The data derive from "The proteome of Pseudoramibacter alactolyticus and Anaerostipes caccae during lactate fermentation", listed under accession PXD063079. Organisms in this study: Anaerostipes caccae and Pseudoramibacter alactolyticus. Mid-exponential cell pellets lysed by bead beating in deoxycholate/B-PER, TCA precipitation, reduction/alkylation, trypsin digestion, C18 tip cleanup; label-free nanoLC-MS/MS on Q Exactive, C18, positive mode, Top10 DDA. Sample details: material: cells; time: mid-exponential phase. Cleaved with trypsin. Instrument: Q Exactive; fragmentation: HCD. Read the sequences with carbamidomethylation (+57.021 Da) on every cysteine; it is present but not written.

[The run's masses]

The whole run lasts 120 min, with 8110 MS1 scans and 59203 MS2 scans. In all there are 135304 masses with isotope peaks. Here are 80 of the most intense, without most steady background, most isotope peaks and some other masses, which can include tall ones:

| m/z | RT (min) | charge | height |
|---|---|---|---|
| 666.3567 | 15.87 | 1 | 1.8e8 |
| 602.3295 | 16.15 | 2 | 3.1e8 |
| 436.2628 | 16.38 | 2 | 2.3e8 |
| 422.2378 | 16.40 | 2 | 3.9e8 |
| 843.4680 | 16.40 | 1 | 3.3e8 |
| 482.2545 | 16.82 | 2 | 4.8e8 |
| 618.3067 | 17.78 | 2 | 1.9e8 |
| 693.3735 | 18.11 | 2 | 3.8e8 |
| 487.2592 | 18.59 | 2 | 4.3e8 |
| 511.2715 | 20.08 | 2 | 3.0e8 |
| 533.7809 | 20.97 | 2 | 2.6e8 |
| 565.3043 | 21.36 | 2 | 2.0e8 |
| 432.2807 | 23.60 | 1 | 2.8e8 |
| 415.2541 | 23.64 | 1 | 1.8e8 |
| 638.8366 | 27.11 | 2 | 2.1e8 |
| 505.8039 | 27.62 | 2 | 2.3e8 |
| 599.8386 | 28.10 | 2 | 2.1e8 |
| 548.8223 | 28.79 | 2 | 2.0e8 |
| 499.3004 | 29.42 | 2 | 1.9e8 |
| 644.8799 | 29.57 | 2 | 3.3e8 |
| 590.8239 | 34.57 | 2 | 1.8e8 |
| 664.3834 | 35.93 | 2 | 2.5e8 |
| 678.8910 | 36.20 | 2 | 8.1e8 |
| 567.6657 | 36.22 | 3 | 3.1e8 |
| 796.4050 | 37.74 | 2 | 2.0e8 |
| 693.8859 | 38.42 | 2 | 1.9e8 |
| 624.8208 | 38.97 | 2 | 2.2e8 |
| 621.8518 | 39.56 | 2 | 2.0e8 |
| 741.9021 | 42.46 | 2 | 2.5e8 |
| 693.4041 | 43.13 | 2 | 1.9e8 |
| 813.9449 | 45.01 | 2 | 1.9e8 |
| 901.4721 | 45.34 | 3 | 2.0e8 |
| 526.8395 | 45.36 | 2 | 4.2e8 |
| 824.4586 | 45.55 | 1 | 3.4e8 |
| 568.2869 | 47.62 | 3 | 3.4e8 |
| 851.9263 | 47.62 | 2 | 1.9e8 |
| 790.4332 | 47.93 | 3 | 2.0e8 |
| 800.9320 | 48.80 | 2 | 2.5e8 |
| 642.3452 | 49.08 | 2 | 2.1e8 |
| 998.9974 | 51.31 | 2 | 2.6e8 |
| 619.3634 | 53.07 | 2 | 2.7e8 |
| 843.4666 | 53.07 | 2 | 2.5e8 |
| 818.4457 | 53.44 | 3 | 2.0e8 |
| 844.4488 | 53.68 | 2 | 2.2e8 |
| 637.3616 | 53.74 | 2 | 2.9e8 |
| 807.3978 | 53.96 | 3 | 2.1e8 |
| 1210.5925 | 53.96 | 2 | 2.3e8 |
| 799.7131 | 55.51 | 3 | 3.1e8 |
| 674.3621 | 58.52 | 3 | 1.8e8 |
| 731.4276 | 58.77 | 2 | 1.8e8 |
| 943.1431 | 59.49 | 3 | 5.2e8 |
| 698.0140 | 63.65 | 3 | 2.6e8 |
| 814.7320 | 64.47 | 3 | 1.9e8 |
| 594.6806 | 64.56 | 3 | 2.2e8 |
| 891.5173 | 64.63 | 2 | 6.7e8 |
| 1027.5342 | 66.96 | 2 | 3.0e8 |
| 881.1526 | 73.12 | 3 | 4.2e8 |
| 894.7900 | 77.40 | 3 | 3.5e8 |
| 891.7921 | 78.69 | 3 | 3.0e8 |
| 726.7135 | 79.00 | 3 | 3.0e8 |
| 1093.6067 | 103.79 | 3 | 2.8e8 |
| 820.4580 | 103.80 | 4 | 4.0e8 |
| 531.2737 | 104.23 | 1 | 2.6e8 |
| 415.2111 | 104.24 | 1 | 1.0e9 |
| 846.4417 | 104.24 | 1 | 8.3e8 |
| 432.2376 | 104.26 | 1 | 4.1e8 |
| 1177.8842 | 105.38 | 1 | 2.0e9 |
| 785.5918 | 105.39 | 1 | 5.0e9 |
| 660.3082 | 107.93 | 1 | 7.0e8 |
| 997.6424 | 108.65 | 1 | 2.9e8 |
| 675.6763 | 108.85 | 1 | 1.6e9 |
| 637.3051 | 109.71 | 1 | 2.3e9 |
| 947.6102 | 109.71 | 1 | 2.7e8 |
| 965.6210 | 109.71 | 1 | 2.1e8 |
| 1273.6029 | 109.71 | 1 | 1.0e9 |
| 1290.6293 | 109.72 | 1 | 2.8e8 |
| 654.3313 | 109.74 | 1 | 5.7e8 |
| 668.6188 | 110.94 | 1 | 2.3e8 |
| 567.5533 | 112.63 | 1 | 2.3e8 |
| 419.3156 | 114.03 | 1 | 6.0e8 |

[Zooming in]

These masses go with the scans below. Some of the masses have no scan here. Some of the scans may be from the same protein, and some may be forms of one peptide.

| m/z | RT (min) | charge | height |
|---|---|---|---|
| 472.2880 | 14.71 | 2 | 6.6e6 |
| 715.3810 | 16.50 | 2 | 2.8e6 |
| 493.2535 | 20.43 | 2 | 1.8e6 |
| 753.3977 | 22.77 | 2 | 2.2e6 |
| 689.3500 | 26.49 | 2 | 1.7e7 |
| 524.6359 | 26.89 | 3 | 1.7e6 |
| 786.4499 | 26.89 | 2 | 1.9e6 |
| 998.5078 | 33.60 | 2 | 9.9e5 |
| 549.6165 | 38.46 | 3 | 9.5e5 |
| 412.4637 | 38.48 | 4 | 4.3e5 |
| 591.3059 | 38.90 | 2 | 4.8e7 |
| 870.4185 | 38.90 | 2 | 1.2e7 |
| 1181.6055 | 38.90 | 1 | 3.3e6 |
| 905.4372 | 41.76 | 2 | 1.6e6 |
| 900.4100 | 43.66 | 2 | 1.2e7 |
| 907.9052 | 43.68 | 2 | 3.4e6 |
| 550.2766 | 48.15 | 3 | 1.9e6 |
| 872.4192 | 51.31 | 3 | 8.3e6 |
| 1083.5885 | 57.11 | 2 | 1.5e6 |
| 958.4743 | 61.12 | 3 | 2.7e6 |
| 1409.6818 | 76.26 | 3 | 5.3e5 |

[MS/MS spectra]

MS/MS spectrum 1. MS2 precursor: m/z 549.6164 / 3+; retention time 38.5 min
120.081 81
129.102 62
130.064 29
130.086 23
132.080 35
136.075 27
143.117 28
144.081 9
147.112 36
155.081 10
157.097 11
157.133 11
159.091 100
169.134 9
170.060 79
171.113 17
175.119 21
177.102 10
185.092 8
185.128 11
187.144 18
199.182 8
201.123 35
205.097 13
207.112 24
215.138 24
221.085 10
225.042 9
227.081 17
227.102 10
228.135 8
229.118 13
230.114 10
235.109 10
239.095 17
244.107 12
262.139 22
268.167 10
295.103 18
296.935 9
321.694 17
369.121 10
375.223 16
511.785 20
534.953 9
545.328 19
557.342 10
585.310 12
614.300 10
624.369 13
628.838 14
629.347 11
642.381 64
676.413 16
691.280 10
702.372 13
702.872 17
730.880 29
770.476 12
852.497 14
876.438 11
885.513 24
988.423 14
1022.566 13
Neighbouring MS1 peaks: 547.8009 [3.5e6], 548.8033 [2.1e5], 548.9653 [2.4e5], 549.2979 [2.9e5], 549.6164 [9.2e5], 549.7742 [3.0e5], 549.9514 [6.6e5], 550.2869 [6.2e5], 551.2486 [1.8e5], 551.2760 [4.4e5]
Sequences that fit:
- WGFSFHDKPGLLDK: confident
Fragment assignments:
mz,ion
120.081,F immonium
129.102,y1-18
130.086,y1-17
143.117,internal-GL-28
147.112,y1
155.081,internal-PG
159.091,W immonium
171.113,internal-GL
177.102,internal-GF-28
201.123,internal-LD-28
205.097,internal-GF
207.112,internal-FS-28
229.118,internal-LD
235.109,internal-FS
244.107,b2
262.139,y2
268.167,internal-PGL
321.694,y6^2
375.223,y3
511.785,y9^2
545.328,y5
624.369,y6-18
628.838,y11^2
642.381,y6
702.372,y12^2
702.872,y12^2 isotope
730.880,y13^2
770.476,y7
988.423,b8-17
1022.566,y9

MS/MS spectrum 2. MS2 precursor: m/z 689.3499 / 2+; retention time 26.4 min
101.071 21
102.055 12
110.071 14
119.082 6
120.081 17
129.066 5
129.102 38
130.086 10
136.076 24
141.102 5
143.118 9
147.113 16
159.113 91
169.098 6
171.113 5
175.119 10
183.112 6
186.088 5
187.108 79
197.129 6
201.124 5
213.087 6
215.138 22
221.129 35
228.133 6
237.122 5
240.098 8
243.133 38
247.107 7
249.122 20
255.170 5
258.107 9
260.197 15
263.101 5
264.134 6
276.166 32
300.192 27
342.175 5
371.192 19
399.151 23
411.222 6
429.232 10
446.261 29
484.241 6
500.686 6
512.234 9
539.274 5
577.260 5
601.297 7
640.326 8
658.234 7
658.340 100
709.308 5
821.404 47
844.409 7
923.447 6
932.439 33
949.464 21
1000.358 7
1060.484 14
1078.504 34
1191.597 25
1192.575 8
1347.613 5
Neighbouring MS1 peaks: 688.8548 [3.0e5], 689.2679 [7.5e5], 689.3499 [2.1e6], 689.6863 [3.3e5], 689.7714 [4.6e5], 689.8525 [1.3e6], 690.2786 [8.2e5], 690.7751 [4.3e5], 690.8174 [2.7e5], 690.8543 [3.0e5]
Sequences that fit:
- SVLEQYPDGELK: confident
Fragment assignments:
mz,ion
101.071,Q immonium
102.055,E immonium
129.102,y1-18
130.086,y1-17
136.076,Y immonium
147.113,y1
159.113,a2
169.098,b2-18
187.108,b2
213.087,internal-PD
215.138,internal-LE-28
240.098,internal-EQ-18
243.133,internal-LE
258.107,internal-EQ
260.197,y2
300.192,b3
371.192,internal-LEQ
399.151,internal-PDGE
411.222,b4-18
429.232,b4
446.261,y4
512.234,internal-PDGEL
640.326,y6-18
658.340,y6
821.404,y7
932.439,b8
949.464,y8
1078.504,y9
1191.597,y10

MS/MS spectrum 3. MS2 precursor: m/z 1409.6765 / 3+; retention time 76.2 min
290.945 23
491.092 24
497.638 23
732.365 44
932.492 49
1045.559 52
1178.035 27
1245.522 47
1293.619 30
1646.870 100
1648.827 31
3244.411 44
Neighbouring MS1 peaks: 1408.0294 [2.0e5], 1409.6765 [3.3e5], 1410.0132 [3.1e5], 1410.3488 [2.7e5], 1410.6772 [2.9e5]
Sequences that fit:
- GGHWYN[Deamidated]GTADAITQNIDFIDQFNPEYVLILSGDHIYK isolated at M+1: unlikely
- GGHWYNGTADAITQNIDFIDQFN[Deamidated]PEYVLILSGDHIYK isolated at M+1: unlikely
- GGHWYNGTADAITQN[Deamidated]IDFIDQFNPEYVLILSGDHIYK isolated at M+1: unlikely
Fragment assignments (first sequence):
mz,ion
732.365,y6
932.492,y8
1045.559,y9
1646.870,y14

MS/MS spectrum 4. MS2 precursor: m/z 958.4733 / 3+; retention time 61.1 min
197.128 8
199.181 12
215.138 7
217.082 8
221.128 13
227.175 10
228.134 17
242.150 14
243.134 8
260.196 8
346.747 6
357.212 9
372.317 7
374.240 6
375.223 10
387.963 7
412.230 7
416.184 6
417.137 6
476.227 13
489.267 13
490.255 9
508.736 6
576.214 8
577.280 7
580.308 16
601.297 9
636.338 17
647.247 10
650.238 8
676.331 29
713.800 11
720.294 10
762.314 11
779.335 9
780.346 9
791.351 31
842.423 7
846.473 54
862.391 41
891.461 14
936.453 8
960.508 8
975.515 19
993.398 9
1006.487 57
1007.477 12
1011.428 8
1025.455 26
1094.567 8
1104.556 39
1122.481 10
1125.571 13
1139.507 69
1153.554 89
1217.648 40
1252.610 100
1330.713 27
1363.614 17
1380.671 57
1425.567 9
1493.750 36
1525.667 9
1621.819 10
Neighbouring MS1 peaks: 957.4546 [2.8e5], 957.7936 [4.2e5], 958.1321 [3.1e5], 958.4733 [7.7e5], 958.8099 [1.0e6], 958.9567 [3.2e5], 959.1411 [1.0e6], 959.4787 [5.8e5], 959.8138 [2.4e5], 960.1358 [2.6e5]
Sequences that fit:
- LLTDHPDVDFVQLQLNYADWDDLK: confident
Fragment assignments:
mz,ion
197.128,internal-LT-18
199.181,a2
215.138,internal-LT
217.082,internal-TD
227.175,b2
228.134,internal-VQ
242.150,internal-QL
260.196,y2
357.212,y3-18
375.223,y3
417.137,internal-DWD
490.255,y4
577.280,b10^2
580.308,b5
676.331,y5
791.351,y6
862.391,y7
891.461,b8
1006.487,b9
1025.455,y8
1122.481,y9-17
1139.507,y9
1153.554,b10
1252.610,b11
1363.614,y11-17
1380.671,b12
1493.750,b13
1621.819,b14

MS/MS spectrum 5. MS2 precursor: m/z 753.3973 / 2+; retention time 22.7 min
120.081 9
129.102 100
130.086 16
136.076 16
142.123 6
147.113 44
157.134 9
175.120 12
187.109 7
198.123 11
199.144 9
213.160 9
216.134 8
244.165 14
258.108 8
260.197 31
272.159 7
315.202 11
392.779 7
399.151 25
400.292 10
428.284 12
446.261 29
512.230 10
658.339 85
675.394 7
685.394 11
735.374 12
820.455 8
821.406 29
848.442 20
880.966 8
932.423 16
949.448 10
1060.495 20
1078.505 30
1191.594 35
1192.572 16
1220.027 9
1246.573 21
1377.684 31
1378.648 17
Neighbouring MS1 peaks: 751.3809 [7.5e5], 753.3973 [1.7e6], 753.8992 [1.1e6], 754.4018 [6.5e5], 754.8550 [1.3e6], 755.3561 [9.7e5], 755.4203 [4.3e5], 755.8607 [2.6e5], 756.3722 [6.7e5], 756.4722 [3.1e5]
Compared with scan 2, this peptide measures about 128.09 Da heavier. Shared peaks include scan 2's y1, y2, y4, y6, y7, y8, y9 and y10. Moved by the same mass: that scan's b2 to 315.202 (b3 here), b3 to 428.284 (b4 here).
Sequences that fit:
- KSVLEQYPDGELK: confident
Fragment assignments:
mz,ion
129.102,y1-18
130.086,y1-17
136.076,Y immonium
147.113,y1
187.109,internal-SV
198.123,b2-18
213.160,internal-VL
216.134,b2
258.108,internal-EQ
260.197,y2
315.202,b3
399.151,internal-PDGE
400.292,a4
428.284,b4
446.261,y4
658.339,y6
685.394,b6
820.455,a7
821.406,y7
848.442,b7
932.423,y8-17
949.448,y8
1060.495,y9-18
1078.505,y9
1191.594,y10
1246.573,b11
1377.684,y12

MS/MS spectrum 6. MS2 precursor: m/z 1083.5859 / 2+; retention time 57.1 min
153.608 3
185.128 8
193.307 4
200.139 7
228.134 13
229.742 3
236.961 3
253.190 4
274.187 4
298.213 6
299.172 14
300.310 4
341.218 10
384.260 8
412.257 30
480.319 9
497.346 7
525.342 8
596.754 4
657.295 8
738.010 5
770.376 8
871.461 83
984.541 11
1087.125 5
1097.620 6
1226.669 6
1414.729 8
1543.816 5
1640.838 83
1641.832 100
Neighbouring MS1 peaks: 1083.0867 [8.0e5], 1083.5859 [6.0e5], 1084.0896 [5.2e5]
Sequences that fit:
- NIAILYRTNAQSRIFEEK: possible
Fragment assignments:
mz,ion
200.139,a2
228.134,b2
298.213,internal-IAI
299.172,b3
384.260,a4
412.257,b4
497.346,a5
525.342,b5
1641.832,y13

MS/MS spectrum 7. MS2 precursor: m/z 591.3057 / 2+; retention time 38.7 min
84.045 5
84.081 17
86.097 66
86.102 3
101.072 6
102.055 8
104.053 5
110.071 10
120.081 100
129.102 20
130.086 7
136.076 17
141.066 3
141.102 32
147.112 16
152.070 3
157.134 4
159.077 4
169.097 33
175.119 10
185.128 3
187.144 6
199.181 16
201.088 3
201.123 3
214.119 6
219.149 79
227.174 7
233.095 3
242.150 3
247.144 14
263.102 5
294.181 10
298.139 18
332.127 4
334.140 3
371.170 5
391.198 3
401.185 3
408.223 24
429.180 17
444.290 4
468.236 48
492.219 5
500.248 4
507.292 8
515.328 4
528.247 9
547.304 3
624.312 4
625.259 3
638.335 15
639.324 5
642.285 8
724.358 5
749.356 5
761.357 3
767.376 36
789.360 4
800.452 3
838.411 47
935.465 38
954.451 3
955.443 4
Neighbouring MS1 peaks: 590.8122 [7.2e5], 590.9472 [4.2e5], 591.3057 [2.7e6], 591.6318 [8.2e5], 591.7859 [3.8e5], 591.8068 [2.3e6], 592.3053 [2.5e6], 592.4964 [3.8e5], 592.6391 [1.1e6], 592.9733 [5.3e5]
Sequences that fit:
- FVPAEMVNFK: confident
Fragment assignments:
mz,ion
84.045,E-18 immonium
84.081,K-17 immonium
102.055,E immonium
104.053,M immonium
120.081,F immonium
129.102,y1-18
130.086,y1-17
141.102,internal-PA-28
147.112,y1
169.097,internal-PA
201.088,internal-AE
214.119,internal-VN
219.149,a2
247.144,b2
294.181,y2
298.139,internal-PAE
332.127,internal-AEM
391.198,y3-17
408.223,y3
429.180,internal-PAEM
468.236,y8^2
507.292,y4
528.247,internal-PAEMV
638.335,y5
767.376,y6
838.411,y7
935.465,y8

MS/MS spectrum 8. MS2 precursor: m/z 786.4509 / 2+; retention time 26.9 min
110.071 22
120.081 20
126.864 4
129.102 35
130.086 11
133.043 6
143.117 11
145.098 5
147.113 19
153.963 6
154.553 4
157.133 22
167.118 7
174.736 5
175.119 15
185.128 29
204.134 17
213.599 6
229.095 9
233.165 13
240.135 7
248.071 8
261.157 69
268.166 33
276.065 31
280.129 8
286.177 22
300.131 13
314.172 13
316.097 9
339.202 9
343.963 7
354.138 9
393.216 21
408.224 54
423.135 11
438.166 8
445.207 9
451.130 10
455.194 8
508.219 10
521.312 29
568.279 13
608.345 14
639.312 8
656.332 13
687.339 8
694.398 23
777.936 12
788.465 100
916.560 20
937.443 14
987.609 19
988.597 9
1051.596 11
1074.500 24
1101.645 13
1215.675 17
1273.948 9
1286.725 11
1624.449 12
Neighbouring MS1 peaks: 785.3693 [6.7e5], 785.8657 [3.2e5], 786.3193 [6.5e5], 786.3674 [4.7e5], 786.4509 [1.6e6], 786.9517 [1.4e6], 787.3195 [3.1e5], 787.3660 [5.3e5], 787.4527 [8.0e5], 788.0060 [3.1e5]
Sequences that fit:
- ALTANNAKPAVLFGGK: confident
Fragment assignments:
mz,ion
120.081,F immonium
129.102,y1-18
130.086,y1-17
147.113,y1
157.133,a2
167.118,b2-18
185.128,b2
204.134,y2
229.095,internal-NN
261.157,y3
268.166,b3-18
286.177,b3
300.131,internal-ANN
339.202,b4-18
408.224,y4
521.312,y5
568.279,b6-17
608.345,y12^2
639.312,b7-17
656.332,b7
694.398,y14^2
777.936,prec-17^2
788.465,y8
916.560,y9
987.609,y10
1051.596,b11
1101.645,y11
1215.675,y12
1286.725,y13

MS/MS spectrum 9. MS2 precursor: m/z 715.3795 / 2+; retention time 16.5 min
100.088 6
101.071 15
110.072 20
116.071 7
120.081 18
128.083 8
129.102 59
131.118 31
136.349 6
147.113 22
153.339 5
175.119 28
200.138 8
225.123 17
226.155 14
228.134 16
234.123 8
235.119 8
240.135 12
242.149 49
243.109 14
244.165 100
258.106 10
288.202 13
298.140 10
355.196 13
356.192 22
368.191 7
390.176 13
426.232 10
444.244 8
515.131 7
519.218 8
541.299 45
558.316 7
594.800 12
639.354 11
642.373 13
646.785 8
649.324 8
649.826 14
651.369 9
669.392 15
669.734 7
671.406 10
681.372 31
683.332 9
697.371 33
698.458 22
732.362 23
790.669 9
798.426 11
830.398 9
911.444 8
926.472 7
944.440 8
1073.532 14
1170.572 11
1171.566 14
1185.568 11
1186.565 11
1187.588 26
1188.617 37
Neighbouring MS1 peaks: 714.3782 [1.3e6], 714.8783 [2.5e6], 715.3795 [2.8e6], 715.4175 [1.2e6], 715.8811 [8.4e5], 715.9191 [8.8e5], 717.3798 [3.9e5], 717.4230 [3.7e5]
Sequences that fit:
- IQNFQEKPAEPK isolated at M+1: confident
Fragment assignments:
mz,ion
101.071,Q immonium
120.081,F immonium
129.102,y1-18
147.113,y1
225.123,b2-17
226.155,y2-18
242.149,b2
244.165,y2
298.140,internal-PAE
355.196,y3-18
356.192,b3
390.176,internal-QNF
426.232,y4-18
444.244,y4
519.218,internal-NFQE
541.299,y5
649.324,y11-18^2
649.826,y11-17^2
669.392,y6
798.426,y7
1170.572,y10-17
1171.566,y10-17 isotope

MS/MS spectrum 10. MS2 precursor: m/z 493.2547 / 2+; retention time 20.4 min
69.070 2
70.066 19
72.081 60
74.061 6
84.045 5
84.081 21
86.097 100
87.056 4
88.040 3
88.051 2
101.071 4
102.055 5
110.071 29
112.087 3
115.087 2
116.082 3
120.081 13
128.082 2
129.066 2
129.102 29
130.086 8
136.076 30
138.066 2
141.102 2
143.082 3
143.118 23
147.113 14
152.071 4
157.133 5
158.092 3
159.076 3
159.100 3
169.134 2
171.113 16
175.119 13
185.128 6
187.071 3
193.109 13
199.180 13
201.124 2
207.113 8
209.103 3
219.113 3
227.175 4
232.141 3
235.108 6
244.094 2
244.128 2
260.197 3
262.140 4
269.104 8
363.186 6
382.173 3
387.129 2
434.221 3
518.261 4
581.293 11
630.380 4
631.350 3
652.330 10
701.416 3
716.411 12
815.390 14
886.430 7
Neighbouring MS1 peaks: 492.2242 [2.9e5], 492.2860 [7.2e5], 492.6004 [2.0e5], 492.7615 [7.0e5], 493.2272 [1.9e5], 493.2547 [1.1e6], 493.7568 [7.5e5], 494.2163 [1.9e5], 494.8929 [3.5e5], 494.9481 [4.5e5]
Sequences that fit:
- VAYAFATDK: confident
Fragment assignments:
mz,ion
72.081,V immonium
74.061,T immonium
84.081,K-17 immonium
88.040,D immonium
120.081,F immonium
129.102,y1-18
130.086,y1-17
136.076,Y immonium
143.118,a2
147.113,y1
171.113,b2
209.103,y4-17^2
244.128,y2-18
262.140,y2
363.186,y3
382.173,internal-YAF
434.221,y4
581.293,y5
652.330,y6
815.390,y7
886.430,y8

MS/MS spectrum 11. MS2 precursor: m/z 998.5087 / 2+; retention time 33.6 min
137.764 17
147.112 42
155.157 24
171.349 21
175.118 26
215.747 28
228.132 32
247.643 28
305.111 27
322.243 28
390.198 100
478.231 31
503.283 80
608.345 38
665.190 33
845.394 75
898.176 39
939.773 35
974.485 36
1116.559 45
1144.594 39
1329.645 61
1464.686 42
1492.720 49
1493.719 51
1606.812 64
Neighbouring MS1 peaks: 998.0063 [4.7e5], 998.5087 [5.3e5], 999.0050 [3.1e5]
Sequences that fit:
- VRNVCTDSVINAYIGGEK isolated at M+1: probable
Fragment assignments:
mz,ion
147.112,y1
390.198,y4
503.283,y5
845.394,b7
1329.645,b12
1492.720,b13
1493.719,b13 isotope

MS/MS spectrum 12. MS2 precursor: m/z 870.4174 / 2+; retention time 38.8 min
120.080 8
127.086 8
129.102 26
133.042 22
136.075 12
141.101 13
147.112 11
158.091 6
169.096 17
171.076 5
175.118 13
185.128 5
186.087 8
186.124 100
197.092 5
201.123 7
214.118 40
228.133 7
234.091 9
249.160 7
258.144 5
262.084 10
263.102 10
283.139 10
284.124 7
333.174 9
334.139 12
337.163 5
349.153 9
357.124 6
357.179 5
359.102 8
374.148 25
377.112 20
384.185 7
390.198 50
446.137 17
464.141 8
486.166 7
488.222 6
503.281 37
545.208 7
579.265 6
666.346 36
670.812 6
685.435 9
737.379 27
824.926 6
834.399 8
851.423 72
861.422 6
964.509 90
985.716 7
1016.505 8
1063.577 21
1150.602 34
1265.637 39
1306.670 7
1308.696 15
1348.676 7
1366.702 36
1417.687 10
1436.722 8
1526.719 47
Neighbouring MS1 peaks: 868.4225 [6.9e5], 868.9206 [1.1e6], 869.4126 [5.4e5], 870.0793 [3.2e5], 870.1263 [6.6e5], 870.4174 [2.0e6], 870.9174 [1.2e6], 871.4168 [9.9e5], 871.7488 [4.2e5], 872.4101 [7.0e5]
Sequences that fit:
- NVCTDSVINAYIGGEK: confident
Fragment assignments:
mz,ion
129.102,y1-18
133.042,C(cam) immonium
136.075,Y immonium
147.112,y1
158.091,internal-NA-28
186.087,internal-NA
186.124,a2
197.092,b2-17
214.118,b2
228.133,internal-IN
234.091,internal-CT-28
258.144,y2-18
262.084,internal-CT
333.174,y3
357.124,b3-17
357.179,internal-IGGE
359.102,internal-CTD-18
374.148,b3
377.112,internal-CTD
390.198,y4
464.141,internal-CTDS
503.281,y5
666.346,y6
737.379,y7
834.399,y8-17
851.423,y8
964.509,y9
1063.577,y10
1150.602,y11
1265.637,y12
1348.676,y13-18
1526.719,y14

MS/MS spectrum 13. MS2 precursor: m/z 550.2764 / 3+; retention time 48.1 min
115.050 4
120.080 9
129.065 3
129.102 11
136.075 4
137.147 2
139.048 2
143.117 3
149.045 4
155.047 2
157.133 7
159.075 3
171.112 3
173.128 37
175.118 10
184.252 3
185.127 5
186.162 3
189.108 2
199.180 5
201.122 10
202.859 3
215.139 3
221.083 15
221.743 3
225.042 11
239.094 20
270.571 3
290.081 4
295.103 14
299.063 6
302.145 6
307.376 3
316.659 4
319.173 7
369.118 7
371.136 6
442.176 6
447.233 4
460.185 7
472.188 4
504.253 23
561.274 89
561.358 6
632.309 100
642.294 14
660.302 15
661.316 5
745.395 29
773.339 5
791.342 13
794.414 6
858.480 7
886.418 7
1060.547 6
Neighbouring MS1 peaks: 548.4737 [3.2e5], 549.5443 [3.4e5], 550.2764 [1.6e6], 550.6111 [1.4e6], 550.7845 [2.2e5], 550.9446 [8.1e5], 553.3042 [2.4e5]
Sequences that fit:
- SIECVAMLLAGGQGSR: confident
Fragment assignments:
mz,ion
115.050,internal-GG
129.065,internal-AG
143.117,internal-VA-28
157.133,internal-LA-28
171.112,internal-VA
173.128,a2
175.118,y1
185.127,internal-LA
201.122,b2
290.081,internal-EC
302.145,y3-17
316.659,y7^2
319.173,y3
447.233,y4
460.185,internal-ECVA
472.188,b4-18
504.253,y5
561.274,y6
632.309,y7
642.294,b6-18
660.302,b6
745.395,y8
773.339,b7-18
791.342,b7
858.480,y9
886.418,b8-18
1060.547,y11

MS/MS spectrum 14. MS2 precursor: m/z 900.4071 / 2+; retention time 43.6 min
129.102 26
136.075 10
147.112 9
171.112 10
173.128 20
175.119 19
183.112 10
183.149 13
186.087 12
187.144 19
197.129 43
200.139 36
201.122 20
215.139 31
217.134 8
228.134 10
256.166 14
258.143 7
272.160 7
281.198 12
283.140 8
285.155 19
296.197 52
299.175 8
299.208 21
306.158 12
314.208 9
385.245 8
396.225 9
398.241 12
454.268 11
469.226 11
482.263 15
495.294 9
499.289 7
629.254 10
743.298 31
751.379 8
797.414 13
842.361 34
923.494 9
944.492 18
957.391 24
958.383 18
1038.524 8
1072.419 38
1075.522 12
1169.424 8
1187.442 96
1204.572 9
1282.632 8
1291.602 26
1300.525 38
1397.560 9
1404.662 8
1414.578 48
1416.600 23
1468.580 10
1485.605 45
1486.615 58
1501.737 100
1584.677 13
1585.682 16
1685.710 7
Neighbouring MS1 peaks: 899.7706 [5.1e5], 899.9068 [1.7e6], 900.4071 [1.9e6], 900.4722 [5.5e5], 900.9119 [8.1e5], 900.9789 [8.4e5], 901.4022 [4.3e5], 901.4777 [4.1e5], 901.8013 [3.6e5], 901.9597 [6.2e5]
Sequences that fit:
- ITVANLDDDVNCYMR isolated at M+1: confident
Fragment assignments:
mz,ion
136.075,Y immonium
171.112,internal-VA
173.128,internal-TV-28
175.119,y1
183.112,internal-TV-18
186.087,internal-AN
187.144,a2
197.129,b2-18
200.139,internal-NL-28
201.122,internal-TV
215.139,b2
228.134,internal-NL
272.160,internal-TVA
285.155,internal-VAN
296.197,b3-18
306.158,y2
314.208,b3
385.245,b4
398.241,internal-VANL
469.226,y3
482.263,b5-17
499.289,b5
629.254,y4
743.298,y5
842.361,y6
957.391,y7
1038.524,b10-18
1072.419,y8
1169.424,y9-18
1187.442,y9
1300.525,y10
1397.560,y11-17
1414.578,y11
1468.580,y12-17
1485.605,y12
1486.615,y12 isotope
1584.677,y13
1585.682,y13 isotope
1685.710,y14

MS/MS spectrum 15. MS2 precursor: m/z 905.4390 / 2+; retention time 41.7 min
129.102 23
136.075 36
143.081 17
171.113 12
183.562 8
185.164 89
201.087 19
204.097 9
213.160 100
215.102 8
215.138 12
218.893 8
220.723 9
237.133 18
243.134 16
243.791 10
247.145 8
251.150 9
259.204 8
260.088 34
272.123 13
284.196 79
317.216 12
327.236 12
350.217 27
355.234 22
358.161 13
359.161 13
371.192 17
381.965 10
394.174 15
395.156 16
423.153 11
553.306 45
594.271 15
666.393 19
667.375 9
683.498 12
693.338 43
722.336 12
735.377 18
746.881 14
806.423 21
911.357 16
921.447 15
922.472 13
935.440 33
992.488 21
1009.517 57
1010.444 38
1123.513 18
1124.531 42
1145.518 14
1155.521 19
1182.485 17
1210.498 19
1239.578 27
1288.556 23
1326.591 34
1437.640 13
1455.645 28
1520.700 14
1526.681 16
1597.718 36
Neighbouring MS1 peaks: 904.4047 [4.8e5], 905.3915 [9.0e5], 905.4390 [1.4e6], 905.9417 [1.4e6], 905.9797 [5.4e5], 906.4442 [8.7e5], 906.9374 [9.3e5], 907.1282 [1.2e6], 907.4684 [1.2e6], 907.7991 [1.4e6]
Sequences that fit:
- IVAAESDDPMDIHVINA: confident
Fragment assignments:
mz,ion
143.081,internal-AA
171.113,internal-VA
185.164,a2
201.087,internal-AE
204.097,y2
213.160,b2
237.133,internal-HV
251.150,internal-IH
272.123,internal-AAE
284.196,b3
327.236,a4
350.217,internal-IHV
355.234,b4
371.192,internal-VAAE
553.306,y5
594.271,internal-PMDIH
666.393,y6
693.338,internal-PMDIHV
992.488,y9-17
1009.517,y9
1124.531,y10
1239.578,y11
1326.591,y12
1437.640,y13-18
1455.645,y13
1526.681,y14
1597.718,y15

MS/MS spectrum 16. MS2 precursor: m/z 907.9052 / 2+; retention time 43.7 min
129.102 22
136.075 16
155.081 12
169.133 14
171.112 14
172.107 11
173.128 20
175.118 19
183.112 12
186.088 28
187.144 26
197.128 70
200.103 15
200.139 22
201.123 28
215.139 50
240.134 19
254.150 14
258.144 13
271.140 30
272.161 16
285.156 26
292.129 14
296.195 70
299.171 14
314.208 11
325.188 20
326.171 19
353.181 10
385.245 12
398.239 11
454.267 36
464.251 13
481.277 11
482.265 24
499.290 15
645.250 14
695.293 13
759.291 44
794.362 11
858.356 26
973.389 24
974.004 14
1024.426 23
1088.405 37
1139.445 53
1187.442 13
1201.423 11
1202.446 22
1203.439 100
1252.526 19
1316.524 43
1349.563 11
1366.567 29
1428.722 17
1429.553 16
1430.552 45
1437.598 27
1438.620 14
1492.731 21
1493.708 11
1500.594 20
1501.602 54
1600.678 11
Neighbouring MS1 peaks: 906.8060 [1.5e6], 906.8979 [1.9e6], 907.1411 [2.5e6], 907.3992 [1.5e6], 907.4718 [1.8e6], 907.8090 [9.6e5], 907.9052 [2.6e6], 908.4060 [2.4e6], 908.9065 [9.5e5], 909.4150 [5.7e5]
Sequences that fit:
- ITVANLDDDVNCYM[Oxidation]R: confident
Fragment assignments:
mz,ion
136.075,Y immonium
171.112,internal-VA
173.128,internal-TV-28
175.118,y1
183.112,internal-TV-18
186.088,internal-AN
187.144,a2
197.128,b2-18
201.123,internal-TV
215.139,b2
254.150,internal-TVA-18
272.161,internal-TVA
285.156,internal-VAN
296.195,b3-18
299.171,internal-ANL
314.208,b3
385.245,b4
398.239,internal-VANL
481.277,b5-18
482.265,b5-17
499.290,b5
645.250,y4
695.293,y5-64
759.291,y5
794.362,y6-64
858.356,y6
973.389,y7
1088.405,y8
1139.445,y9-64
1203.439,y9
1252.526,y10-64
1316.524,y10
1366.567,y11-64
1430.552,y11
1437.598,y12-64
1501.602,y12
1600.678,y13

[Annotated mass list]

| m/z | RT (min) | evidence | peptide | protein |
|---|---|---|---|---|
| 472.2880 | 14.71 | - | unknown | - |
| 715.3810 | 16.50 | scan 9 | IQNFQEKPAEPK isolated at M+1 | glgC |
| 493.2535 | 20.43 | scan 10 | VAYAFATDK | 4Fe-4S binding domain protein (E6MDX6) |
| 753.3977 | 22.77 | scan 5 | KSVLEQYPDGELK | Pyridine nucleotide-disulfide oxidoreductase (E6MJW2) |
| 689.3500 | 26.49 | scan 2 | SVLEQYPDGELK | Pyridine nucleotide-disulfide oxidoreductase (E6MJW2) |
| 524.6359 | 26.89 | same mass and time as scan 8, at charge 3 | ALTANNAKPAVLFGGK | glgC |
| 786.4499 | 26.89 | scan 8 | ALTANNAKPAVLFGGK | glgC |
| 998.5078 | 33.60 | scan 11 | VRNVCTDSVINAYIGGEK isolated at M+1 | Pyridine nucleotide-disulfide oxidoreductase (E6MJW2) |
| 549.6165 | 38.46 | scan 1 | WGFSFHDKPGLLDK | 4Fe-4S binding domain protein (E6MDX6) |
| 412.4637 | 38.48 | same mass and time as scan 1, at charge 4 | WGFSFHDKPGLLDK | 4Fe-4S binding domain protein (E6MDX6) |
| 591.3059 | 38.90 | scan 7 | FVPAEMVNFK | Pyridine nucleotide-disulfide oxidoreductase (E6MJW2) |
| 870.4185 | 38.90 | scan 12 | NVCTDSVINAYIGGEK | Pyridine nucleotide-disulfide oxidoreductase (E6MJW2) |
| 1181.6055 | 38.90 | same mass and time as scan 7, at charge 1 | FVPAEMVNFK | Pyridine nucleotide-disulfide oxidoreductase (E6MJW2) |
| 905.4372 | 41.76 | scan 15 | IVAAESDDPMDIHVINA | glgC |
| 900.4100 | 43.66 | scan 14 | ITVANLDDDVNCYMR isolated at M+1 | Pyridine nucleotide-disulfide oxidoreductase (E6MJW2) |
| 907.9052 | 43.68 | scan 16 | ITVANLDDDVNCYM[Oxidation]R | Pyridine nucleotide-disulfide oxidoreductase (E6MJW2) |
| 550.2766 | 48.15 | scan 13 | SIECVAMLLAGGQGSR | glgC |
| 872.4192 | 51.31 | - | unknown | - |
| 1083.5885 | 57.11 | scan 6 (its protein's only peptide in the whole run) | NIAILYRTNAQSRIFEEK (uncertain) | ATP-dependent DNA helicase (B0MJ86), if the peptide is right (rests on one peptide) |
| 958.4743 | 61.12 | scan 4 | LLTDHPDVDFVQLQLNYADWDDLK | 4Fe-4S binding domain protein (E6MDX6) |
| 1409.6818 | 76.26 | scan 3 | GGHWYN[Deamidated]GTADAITQNIDFIDQFNPEYVLILSGDHIYK isolated at M+1 (only a guess) | glgC, if the peptide is right |

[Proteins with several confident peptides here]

- Scans 1, 4 and 10: 3 peptides of 4Fe-4S binding domain protein (HMP0721_0209, E6MDX6). These scans cover residues 151-188 and 336-344 of its 380 residues.
- Scans 2, 5, 7, 11, 12, 14 and 16: 6 peptides of Pyridine nucleotide-disulfide oxidoreductase (HMP0721_2297, E6MJW2). These scans cover residues 348-380, 389-398 and 401-413 of its 422 residues.
- Scans 8, 9, 13 and 15: 4 peptides of Glucose-1-phosphate adenylyltransferase (glgC, E6MEA4). These scans cover residues 2-17, 20-35, 174-185 and 358-374 of its 374 residues. Scan 3 may belong here too.